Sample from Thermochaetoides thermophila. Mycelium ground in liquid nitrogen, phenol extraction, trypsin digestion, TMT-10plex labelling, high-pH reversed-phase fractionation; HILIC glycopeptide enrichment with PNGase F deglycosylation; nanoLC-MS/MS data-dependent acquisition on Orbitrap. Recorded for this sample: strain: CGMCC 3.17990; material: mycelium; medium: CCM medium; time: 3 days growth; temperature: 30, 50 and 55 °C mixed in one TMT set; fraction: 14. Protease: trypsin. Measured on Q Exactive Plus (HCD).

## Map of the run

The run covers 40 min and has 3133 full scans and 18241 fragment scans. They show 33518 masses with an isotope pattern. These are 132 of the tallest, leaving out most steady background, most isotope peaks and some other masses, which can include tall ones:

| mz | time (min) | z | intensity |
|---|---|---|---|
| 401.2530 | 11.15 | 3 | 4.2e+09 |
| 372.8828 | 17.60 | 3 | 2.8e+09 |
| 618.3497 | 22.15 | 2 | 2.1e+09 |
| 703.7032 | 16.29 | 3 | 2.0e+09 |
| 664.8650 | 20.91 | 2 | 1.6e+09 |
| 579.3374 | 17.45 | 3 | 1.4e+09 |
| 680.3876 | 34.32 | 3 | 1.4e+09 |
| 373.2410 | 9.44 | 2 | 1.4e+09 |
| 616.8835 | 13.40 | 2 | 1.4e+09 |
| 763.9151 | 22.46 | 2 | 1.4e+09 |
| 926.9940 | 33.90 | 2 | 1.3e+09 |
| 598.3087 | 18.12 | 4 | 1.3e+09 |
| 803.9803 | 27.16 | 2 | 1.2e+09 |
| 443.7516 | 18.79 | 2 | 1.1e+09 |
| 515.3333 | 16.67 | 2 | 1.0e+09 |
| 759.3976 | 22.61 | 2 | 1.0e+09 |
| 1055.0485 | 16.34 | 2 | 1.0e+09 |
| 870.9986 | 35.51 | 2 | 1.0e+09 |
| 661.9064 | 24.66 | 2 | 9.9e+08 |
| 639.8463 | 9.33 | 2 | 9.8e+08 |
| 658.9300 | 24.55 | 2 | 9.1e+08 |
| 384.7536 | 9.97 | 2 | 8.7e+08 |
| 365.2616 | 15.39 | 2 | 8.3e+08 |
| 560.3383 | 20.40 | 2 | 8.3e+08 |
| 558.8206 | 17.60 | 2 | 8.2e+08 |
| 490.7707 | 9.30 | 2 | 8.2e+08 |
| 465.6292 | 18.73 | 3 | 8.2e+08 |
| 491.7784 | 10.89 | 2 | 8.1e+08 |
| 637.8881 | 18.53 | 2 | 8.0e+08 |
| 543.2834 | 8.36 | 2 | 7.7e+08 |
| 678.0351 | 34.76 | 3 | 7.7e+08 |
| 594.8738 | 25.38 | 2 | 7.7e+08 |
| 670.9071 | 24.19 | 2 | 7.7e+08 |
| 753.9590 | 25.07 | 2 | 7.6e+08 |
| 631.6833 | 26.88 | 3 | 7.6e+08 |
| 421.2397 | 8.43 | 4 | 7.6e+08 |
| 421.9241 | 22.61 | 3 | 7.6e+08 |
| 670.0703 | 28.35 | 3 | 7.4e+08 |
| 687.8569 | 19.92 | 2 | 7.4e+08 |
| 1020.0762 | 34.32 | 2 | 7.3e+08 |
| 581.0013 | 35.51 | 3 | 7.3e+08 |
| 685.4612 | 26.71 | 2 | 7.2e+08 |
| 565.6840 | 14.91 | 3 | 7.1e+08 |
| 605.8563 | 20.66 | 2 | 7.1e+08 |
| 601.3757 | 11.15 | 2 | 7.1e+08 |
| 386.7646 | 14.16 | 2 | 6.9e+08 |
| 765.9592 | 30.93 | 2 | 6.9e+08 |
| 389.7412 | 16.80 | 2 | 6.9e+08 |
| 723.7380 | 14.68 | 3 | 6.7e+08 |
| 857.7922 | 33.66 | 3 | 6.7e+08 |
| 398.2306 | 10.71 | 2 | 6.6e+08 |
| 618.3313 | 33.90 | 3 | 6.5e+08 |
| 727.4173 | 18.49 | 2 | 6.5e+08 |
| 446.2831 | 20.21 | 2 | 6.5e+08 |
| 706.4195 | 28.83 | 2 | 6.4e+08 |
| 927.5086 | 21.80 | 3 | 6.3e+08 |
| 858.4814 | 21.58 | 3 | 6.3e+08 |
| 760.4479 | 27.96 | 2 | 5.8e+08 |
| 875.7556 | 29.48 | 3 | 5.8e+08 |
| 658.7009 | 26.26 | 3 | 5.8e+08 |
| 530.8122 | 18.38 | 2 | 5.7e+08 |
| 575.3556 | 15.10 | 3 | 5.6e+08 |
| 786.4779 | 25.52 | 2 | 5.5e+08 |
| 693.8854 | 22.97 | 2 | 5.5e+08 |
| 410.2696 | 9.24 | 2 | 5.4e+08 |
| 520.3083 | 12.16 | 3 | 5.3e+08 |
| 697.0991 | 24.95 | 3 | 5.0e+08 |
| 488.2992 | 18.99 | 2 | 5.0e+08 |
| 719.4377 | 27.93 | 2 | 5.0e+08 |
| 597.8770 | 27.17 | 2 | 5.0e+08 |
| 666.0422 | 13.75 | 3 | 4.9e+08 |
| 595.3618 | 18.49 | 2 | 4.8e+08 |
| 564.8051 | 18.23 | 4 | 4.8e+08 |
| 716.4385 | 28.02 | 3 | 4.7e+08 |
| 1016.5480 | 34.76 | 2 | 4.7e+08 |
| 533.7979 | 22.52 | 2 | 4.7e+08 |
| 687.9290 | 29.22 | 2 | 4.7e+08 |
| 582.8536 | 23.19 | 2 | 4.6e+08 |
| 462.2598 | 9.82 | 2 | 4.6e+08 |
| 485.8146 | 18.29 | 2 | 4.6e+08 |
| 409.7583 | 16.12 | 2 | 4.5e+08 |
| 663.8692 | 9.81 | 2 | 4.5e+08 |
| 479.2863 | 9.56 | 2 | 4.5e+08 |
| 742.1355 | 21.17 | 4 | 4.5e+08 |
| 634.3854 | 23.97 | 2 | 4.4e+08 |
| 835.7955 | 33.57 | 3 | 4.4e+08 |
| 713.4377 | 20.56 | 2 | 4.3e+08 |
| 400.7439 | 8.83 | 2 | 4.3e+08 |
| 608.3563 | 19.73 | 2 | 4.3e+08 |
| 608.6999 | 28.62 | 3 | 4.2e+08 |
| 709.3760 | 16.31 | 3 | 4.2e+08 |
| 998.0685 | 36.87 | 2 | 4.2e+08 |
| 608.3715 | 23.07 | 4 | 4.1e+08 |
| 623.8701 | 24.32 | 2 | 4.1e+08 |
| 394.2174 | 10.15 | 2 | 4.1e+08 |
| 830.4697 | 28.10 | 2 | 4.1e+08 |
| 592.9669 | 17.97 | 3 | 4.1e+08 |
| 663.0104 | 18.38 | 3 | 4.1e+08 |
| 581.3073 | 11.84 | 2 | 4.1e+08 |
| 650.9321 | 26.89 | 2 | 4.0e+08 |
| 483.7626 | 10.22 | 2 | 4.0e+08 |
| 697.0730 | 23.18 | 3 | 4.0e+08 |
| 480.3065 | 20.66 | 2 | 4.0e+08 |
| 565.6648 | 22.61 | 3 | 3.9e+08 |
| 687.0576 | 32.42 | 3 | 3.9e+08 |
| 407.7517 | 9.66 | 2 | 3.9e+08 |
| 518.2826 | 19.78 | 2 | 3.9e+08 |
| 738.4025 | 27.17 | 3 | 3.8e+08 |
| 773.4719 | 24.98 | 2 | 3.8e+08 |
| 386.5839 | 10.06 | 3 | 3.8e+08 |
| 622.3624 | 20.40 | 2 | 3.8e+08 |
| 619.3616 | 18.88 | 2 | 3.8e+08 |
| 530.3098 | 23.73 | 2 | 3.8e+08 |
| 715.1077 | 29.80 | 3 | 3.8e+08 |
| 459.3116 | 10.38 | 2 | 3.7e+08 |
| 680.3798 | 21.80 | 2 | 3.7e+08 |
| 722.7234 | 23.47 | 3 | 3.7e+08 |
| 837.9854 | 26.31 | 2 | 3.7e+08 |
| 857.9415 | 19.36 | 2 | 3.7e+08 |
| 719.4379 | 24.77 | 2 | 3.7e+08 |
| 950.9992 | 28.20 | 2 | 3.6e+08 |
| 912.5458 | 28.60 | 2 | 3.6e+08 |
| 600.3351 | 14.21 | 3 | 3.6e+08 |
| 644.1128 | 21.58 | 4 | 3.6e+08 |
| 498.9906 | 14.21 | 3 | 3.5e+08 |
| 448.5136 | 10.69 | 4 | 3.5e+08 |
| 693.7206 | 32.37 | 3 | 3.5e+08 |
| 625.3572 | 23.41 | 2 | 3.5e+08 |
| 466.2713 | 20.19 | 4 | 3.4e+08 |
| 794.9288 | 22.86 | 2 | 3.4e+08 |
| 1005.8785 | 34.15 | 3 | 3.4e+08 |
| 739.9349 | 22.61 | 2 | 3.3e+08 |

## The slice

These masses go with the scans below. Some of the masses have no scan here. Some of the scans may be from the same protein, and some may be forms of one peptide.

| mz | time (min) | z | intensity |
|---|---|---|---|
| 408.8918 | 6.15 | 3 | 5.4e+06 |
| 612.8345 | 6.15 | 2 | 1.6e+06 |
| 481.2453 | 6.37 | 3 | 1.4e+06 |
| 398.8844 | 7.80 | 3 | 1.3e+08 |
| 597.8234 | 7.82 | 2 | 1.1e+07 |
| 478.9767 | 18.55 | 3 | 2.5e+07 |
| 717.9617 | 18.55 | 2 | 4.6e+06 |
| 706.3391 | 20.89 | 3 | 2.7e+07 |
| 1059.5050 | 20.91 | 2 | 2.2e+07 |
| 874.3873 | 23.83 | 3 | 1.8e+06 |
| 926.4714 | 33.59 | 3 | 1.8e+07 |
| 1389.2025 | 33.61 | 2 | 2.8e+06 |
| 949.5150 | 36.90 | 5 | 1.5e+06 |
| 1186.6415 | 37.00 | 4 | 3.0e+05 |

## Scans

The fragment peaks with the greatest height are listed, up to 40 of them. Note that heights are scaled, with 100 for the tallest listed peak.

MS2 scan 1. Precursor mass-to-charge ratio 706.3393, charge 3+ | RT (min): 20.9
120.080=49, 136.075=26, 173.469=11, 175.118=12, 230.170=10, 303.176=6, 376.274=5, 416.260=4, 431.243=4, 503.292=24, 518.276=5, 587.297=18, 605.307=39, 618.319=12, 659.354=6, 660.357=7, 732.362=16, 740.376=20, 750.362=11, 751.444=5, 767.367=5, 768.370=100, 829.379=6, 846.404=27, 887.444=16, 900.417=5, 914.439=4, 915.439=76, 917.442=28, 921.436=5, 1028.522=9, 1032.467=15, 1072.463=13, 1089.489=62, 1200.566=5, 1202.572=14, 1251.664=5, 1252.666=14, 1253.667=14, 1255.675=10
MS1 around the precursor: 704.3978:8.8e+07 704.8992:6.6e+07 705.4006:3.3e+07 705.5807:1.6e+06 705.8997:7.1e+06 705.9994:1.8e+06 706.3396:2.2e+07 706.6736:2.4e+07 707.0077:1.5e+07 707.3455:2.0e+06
Peak identities: 175.118 y1, 303.176 y2, 416.260 y3, 503.292 y4, 618.319 y5, 732.362 y6, 846.404 y7, 917.442 y8, 1032.467 y9, 1089.489 y10, 1202.572 y11, 431.243 b2, 518.276 b3, 605.307 b4, 768.370 b5, 915.439 b6, 1028.522 b7, 1200.566 b9, 829.379 y7-NH3, 900.417 y8-NH3, 1072.463 y10-NH3, 587.297 b4-H2O, 750.362 b5-H2O, 740.376 a5, 887.444 a6, 120.080 imm(F), 136.075 imm(Y), 230.170 cleaved tag
Top candidate: [TMT6plex]-NSSSYFLGDANNDSLQR (0.99)
Protein: threonine--tRNA ligase (CTHT_0048800, G0SB41, Chaetomium thermophilum)

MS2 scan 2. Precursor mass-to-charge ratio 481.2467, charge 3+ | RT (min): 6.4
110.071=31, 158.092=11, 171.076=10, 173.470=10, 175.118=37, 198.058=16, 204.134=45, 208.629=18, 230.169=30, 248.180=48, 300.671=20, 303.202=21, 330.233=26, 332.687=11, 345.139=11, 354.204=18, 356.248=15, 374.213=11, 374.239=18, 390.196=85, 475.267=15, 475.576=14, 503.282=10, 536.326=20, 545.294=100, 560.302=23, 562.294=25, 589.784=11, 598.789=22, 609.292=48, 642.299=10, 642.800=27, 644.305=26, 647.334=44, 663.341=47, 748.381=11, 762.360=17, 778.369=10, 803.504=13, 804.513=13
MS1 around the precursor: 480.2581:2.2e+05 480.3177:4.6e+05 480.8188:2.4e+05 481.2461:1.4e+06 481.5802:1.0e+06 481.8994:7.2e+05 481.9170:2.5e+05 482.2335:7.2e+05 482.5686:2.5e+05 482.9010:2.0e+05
Peak identities: 175.118 y1, 374.213 y3, 475.267 y4, 562.294 y5, 663.341 y6, 778.369 y7, 332.687 b3++, 390.196 b4++, 598.789 b8++, 158.092 y1-NH3, 647.334 b3-NH3, 762.360 b4-NH3, 589.784 b8-H2O++, 230.169 cleaved tag
Top candidate: [TMT6plex]-YRDDTSTQAR (0.99)
Protein: threonine--tRNA ligase (CTHT_0048800, G0SB41, Chaetomium thermophilum)

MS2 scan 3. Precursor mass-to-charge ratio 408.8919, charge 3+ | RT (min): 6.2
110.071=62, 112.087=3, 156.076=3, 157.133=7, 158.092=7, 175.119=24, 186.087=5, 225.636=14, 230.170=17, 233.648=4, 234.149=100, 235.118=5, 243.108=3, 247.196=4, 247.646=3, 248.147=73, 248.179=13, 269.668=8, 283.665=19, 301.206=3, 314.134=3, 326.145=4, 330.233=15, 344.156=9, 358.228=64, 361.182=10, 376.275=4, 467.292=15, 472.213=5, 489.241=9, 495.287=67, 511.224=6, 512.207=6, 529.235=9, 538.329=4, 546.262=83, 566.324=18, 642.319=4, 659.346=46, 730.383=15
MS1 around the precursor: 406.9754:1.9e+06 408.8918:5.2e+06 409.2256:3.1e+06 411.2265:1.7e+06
Peak identities: 175.119 y1, 361.182 y3, 489.241 y4, 546.262 y5, 659.346 y6, 730.383 y7, 358.228 b1, 495.287 b2, 248.147 b2++, 566.324 b3, 283.665 b3++, 158.092 y1-NH3, 344.156 y3-NH3, 472.213 y4-NH3, 529.235 y5-NH3, 642.319 y6-NH3, 330.233 a1, 467.292 a2, 538.329 a3, 186.087 internal GQ, 243.108 internal GQG, 110.071 imm(H), 112.087 imm(R-NH3), 230.170 cleaved tag
Top candidate: [TMT6plex]-QHALGQGER (0.99)
Protein: Dihydroneopterin aldolase-like protein (CTHT_0053730, G0SBI8, Chaetomium thermophilum)

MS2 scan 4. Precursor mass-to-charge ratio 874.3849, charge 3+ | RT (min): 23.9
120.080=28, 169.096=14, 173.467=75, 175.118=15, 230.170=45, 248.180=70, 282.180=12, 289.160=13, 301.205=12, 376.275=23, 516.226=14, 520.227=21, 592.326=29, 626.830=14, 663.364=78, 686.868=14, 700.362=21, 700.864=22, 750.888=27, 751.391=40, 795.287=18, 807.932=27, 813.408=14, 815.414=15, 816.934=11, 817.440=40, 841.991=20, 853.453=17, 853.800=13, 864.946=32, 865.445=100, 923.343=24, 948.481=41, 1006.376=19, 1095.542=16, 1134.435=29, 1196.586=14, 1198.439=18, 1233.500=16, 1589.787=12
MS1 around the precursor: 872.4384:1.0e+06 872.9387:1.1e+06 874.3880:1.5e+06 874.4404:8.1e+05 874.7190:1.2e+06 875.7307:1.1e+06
Peak identities: 175.118 y1, 289.160 y3, 520.227 y5, 795.287 y7, 923.343 y8, 1198.439 y10, 592.326 b3, 663.364 b4, 817.440 b6, 948.481 b7, 1095.542 b8, 1196.586 b9, 1006.376 y9-CH4SO, 1134.435 y10-CH4SO, 1233.500 y11-CH4SO, 120.080 imm(F), 230.170 cleaved tag
Top candidate: [TMT6plex]-SQFAPGMFTQVQM[Oxidation]QC[Carbamidomethyl]DAC[Carbamidomethyl]GGR (0.99)
Protein: Uncharacterized protein (CTHT_0063730, G0SEH1, Chaetomium thermophilum)

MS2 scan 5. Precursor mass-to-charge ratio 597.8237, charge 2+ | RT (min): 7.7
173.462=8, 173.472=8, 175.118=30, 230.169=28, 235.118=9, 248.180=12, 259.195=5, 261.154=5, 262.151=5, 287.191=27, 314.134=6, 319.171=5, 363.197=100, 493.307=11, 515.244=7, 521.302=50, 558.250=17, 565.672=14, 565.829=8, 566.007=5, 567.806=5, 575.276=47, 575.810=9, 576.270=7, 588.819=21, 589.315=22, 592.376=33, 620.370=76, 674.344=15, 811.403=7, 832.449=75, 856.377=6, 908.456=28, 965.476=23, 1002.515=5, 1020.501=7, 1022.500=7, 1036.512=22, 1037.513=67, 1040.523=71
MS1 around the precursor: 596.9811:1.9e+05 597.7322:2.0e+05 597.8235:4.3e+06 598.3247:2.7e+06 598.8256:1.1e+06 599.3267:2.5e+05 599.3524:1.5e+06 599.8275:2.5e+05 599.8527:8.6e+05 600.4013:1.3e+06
Peak identities: 175.118 y1, 262.151 y2, 363.197 y3, 575.276 y5, 674.344 y6, 811.403 y7, 908.456 y8, 287.191 b1, 521.302 b3, 620.370 b4, 832.449 b6, 558.250 y5-NH3, 1002.515 b8-H2O, 259.195 a1, 493.307 a3, 592.376 a4, 588.819 prec-H2O++, 589.315 prec-NH3++, 235.118 internal PH, 314.134 internal PDT, 230.169 cleaved tag
Top candidate: [TMT6plex]-GPHVPDTSR (0.99)
Protein: threonine--tRNA ligase (CTHT_0048800, G0SB41, Chaetomium thermophilum)

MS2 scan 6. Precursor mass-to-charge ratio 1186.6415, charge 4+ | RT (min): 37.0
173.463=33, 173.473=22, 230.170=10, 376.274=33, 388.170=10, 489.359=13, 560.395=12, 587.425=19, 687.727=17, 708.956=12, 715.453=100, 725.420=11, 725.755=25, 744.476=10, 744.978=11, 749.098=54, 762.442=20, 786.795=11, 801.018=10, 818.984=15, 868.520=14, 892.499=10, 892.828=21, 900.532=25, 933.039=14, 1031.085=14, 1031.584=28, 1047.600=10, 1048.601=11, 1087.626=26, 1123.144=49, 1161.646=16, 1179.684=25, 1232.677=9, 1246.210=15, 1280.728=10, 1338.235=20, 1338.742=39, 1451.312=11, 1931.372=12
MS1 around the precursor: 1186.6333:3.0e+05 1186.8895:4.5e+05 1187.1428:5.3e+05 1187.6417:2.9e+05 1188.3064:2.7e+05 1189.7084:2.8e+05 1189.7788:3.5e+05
Peak identities: 376.274 y1, 489.359 y2, 715.453 y4, 900.532 y6, 1047.600 y7, 1161.646 y8, 1232.677 y9, 587.425 b1, 708.956 b10++, 744.476 b11++, 801.018 b12++, 1031.085 b17++, 687.727 b17+++, 1087.626 b18++, 725.420 b18+++, 1123.144 b19++, 749.098 b19+++, 1179.684 b20++, 786.795 b20+++, 1280.728 b22++, 1338.235 b23++, 892.499 b23+++, 1451.312 b25++, 230.170 cleaved tag, 725.755 b18+++ isotope, 744.978 b11++ isotope, 892.828 b23+++ isotope, 1031.584 b17++ isotope, 1048.601 y7 isotope, 1338.742 b23++ isotope
Top candidate: [TMT6plex]-K[TMT6plex]PLIAAVAGHALGGGC[Carbamidomethyl]ELALMADILYC[Carbamidomethyl]TANANFGQPEIK[TMT6plex] selected as M+1 (0.85)
Protein: Probable enoyl-CoA hydratase, mitochondrial (CTHT_0070770, G0SFG9, Chaetomium thermophilum)

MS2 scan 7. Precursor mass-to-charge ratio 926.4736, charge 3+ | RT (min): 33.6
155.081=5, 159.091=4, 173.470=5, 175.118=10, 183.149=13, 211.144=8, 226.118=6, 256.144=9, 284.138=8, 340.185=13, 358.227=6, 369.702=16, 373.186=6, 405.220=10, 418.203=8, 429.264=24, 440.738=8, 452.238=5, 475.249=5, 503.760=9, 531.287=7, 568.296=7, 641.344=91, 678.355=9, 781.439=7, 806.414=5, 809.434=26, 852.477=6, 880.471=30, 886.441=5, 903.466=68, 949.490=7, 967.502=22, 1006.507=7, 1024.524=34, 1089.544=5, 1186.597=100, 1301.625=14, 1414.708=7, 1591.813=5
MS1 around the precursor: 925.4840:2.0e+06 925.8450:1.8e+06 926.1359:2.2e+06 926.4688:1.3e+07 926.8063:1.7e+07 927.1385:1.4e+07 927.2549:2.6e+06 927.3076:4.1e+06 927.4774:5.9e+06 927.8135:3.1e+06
Peak identities: 175.118 y1, 418.203 y3, 531.287 y4, 678.355 y5, 806.414 y6, 903.466 y7, 452.238 y7++, 1089.544 y8, 1186.597 y9, 1301.625 y10, 1414.708 y11, 358.227 b2, 429.264 b3, 641.344 b5, 809.434 b7, 880.471 b8, 967.502 b9, 1024.524 b10, 1591.813 b15, 886.441 y7-NH3, 1006.507 b10-H2O, 781.439 a7, 852.477 a8, 155.081 internal GP, 183.149 internal PL-CO, 211.144 internal PL, 226.118 internal PQ, 256.144 internal PW-CO, 284.138 internal PW, 340.185 internal PLE, 373.186 internal PQF, 568.296 internal PLELD, 159.091 imm(W)
Top candidate: [TMT6plex]-GAAPDPAASGPLELDPWPQFIQDR (0.99)
Protein: threonine--tRNA ligase (CTHT_0048800, G0SB41, Chaetomium thermophilum)

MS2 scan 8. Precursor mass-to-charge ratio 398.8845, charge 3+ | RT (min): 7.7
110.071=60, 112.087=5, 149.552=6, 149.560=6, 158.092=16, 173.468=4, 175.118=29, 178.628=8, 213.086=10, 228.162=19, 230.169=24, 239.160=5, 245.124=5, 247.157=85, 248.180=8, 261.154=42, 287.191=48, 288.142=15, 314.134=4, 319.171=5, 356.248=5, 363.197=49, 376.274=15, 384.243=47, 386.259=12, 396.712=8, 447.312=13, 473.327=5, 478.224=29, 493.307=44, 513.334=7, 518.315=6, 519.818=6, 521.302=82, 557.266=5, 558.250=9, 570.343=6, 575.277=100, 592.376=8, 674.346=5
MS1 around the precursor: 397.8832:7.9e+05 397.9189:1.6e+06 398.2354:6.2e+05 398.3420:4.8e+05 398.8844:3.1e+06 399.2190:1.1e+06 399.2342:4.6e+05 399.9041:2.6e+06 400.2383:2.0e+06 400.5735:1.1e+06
The same neutral mass as scan 5, at another charge and at about the same time. The peaks in common include that scan's b1, b3, y1, y3, y5 and y6.
Peak identities: 175.118 y1, 363.197 y3, 478.224 y4, 575.277 y5, 288.142 y5++, 674.346 y6, 287.191 b1, 384.243 b2, 521.302 b3, 261.154 b3++, 158.092 y1-NH3, 245.124 y2-NH3, 557.266 y5-H2O, 558.250 y5-NH3, 356.248 a2, 493.307 a3, 213.086 internal PD, 314.134 internal PDT, 110.071 imm(H), 112.087 imm(R-NH3), 230.169 cleaved tag
Top candidate: [TMT6plex]-GPHVPDTSR (0.99)
Protein: threonine--tRNA ligase (CTHT_0048800, G0SB41, Chaetomium thermophilum)

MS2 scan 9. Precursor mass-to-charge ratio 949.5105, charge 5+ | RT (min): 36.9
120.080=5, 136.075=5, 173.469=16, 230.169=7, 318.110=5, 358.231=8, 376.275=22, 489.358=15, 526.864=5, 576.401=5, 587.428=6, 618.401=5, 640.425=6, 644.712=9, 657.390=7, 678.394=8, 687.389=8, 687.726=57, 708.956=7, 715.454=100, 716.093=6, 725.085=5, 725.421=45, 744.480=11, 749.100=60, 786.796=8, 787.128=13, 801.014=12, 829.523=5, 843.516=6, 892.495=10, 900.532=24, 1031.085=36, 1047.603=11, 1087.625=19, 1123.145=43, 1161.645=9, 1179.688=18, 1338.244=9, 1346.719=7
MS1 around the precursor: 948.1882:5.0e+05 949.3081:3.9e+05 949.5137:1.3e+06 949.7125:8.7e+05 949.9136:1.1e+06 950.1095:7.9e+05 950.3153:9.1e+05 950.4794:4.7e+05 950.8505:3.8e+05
Peak identities: 376.275 y1, 489.358 y2, 618.401 y3, 715.454 y4, 358.231 y4++, 843.516 y5, 900.532 y6, 1047.603 y7, 1161.645 y8, 1346.719 y10, 587.428 b1, 526.864 b6++, 576.401 b7++, 640.425 b9++, 708.956 b10++, 744.480 b11++, 801.014 b12++, 829.523 b13++, 644.712 b16+++, 1031.085 b17++, 687.726 b17+++, 1087.625 b18++, 725.421 b18+++, 1123.145 b19++, 749.100 b19+++, 1179.688 b20++, 786.796 b20+++, 1338.244 b23++, 892.495 b23+++, 318.110 internal MAD, 120.080 imm(F), 136.075 imm(Y), 230.169 cleaved tag, 787.128 b20+++ isotope
Top candidate: [TMT6plex]-K[TMT6plex]PLIAAVAGHALGGGC[Carbamidomethyl]ELALMADILYC[Carbamidomethyl]TANANFGQPEIK[TMT6plex] selected as M+1 (0.85); else [TMT6plex]-K[TMT6plex]PLIAAVAGHALGGGC[Carbamidomethyl]ELALMADILYC[Carbamidomethyl]TAN[Deamidated]ANFGQPEIK[TMT6plex] (0.10)
The 1 Da shift has two readings: isotope or deamidation.
Protein: Probable enoyl-CoA hydratase, mitochondrial (CTHT_0070770, G0SFG9, Chaetomium thermophilum)

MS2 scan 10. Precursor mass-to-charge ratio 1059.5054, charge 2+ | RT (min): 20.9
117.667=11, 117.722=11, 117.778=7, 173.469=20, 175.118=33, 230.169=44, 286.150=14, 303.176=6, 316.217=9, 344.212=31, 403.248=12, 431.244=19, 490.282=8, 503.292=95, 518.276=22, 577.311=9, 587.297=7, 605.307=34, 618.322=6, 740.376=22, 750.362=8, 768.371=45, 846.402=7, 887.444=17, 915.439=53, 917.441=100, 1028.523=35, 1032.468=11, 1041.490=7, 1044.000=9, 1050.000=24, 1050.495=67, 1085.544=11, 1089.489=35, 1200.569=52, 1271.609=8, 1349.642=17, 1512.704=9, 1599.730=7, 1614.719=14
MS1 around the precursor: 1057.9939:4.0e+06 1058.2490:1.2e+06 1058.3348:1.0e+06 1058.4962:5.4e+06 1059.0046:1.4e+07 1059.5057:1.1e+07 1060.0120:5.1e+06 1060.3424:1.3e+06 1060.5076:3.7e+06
Peak identities: 175.118 y1, 303.176 y2, 503.292 y4, 618.322 y5, 846.402 y7, 917.441 y8, 1032.468 y9, 1089.489 y10, 1349.642 y12, 1512.704 y13, 1599.730 y14, 344.212 b1, 431.244 b2, 518.276 b3, 605.307 b4, 768.371 b5, 915.439 b6, 1028.523 b7, 1085.544 b8, 1200.569 b9, 1271.609 b10, 1614.719 b13, 286.150 y2-NH3, 587.297 b4-H2O, 750.362 b5-H2O, 316.217 a1, 403.248 a2, 490.282 a3, 577.311 a4, 740.376 a5, 887.444 a6, 1050.000 prec-H2O++, 1050.495 prec-NH3++, 230.169 cleaved tag
Top candidate: [TMT6plex]-NSSSYFLGDANNDSLQR selected as M+1 (0.99)
Protein: threonine--tRNA ligase (CTHT_0048800, G0SB41, Chaetomium thermophilum)

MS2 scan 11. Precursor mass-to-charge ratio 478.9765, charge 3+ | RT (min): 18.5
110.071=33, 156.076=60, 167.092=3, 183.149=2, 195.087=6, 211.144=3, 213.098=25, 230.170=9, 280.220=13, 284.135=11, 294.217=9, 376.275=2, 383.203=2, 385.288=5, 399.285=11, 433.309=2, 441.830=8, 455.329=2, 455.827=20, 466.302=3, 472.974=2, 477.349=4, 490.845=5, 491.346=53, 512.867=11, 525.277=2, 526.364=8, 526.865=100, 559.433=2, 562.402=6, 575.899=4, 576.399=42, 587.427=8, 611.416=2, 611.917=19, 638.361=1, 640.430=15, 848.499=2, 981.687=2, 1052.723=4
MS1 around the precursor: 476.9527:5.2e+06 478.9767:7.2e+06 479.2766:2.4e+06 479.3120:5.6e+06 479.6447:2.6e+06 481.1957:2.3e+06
Peak identities: 156.076 y1, 213.098 y2, 284.135 y3, 383.203 y4, 525.277 y6, 638.361 y7, 848.499 y9, 587.427 b1, 294.217 b1++, 399.285 b3++, 455.827 b4++, 981.687 b5, 491.346 b5++, 1052.723 b6, 526.865 b6++, 576.399 b7++, 611.917 b8++, 640.430 b9++, 195.087 y2-H2O, 559.433 a1, 472.974 prec-H2O+++, 183.149 internal PL-CO, 211.144 internal PL, 466.302 internal PLIAA, 110.071 imm(H), 230.170 cleaved tag
Top candidate: [TMT6plex]-K[TMT6plex]PLIAAVAGH (0.99)
Protein: Probable enoyl-CoA hydratase, mitochondrial (CTHT_0070770, G0SFG9, Chaetomium thermophilum)

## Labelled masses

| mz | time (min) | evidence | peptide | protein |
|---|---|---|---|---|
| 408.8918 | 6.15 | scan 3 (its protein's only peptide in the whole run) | [TMT6plex]-QHALGQGER | Dihydroneopterin aldolase-like protein (G0SBI8) (rests on one peptide) |
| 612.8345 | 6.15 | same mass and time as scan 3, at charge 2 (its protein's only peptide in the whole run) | [TMT6plex]-QHALGQGER | Dihydroneopterin aldolase-like protein (G0SBI8) (rests on one peptide) |
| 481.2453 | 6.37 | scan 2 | [TMT6plex]-YRDDTSTQAR | threonine--tRNA ligase (G0SB41) |
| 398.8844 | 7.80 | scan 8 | [TMT6plex]-GPHVPDTSR | threonine--tRNA ligase (G0SB41) |
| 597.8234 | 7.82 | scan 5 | [TMT6plex]-GPHVPDTSR | threonine--tRNA ligase (G0SB41) |
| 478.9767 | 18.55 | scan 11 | [TMT6plex]-K[TMT6plex]PLIAAVAGH | Probable enoyl-CoA hydratase, mitochondrial (G0SFG9) |
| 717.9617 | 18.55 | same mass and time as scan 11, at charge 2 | [TMT6plex]-K[TMT6plex]PLIAAVAGH | Probable enoyl-CoA hydratase, mitochondrial (G0SFG9) |
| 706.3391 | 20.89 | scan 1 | [TMT6plex]-NSSSYFLGDANNDSLQR | threonine--tRNA ligase (G0SB41) |
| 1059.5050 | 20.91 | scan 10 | [TMT6plex]-NSSSYFLGDANNDSLQR selected as M+1 | threonine--tRNA ligase (G0SB41) |
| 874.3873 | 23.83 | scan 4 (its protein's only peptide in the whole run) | [TMT6plex]-SQFAPGMFTQVQM[Oxidation]QC[Carbamidomethyl]DAC[Carbamidomethyl]GGR | Uncharacterized protein (G0SEH1) (rests on one peptide) |
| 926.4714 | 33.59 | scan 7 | [TMT6plex]-GAAPDPAASGPLELDPWPQFIQDR | threonine--tRNA ligase (G0SB41) |
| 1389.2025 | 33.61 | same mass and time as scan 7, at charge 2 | [TMT6plex]-GAAPDPAASGPLELDPWPQFIQDR | threonine--tRNA ligase (G0SB41) |
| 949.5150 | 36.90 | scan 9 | [TMT6plex]-K[TMT6plex]PLIAAVAGHALGGGC[Carbamidomethyl]ELALMADILYC[Carbamidomethyl]TANANFGQPEIK[TMT6plex] selected as M+1 | Probable enoyl-CoA hydratase, mitochondrial (G0SFG9) |
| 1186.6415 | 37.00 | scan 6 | [TMT6plex]-K[TMT6plex]PLIAAVAGHALGGGC[Carbamidomethyl]ELALMADILYC[Carbamidomethyl]TANANFGQPEIK[TMT6plex] selected as M+1 | Probable enoyl-CoA hydratase, mitochondrial (G0SFG9) |

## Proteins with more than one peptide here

- Scans 1, 2, 5, 7, 8 and 10: 4 peptides of threonine--tRNA ligase (CTHT_0048800, G0SB41, Chaetomium thermophilum). These scans cover residues 26-49, 255-263, 272-288 and 737-746 of its 788 residues.
- Scans 6, 9 and 11: 2 peptides of Probable enoyl-CoA hydratase, mitochondrial (CTHT_0070770, G0SFG9, Chaetomium thermophilum). These scans cover residues 129-167 of its 292 residues.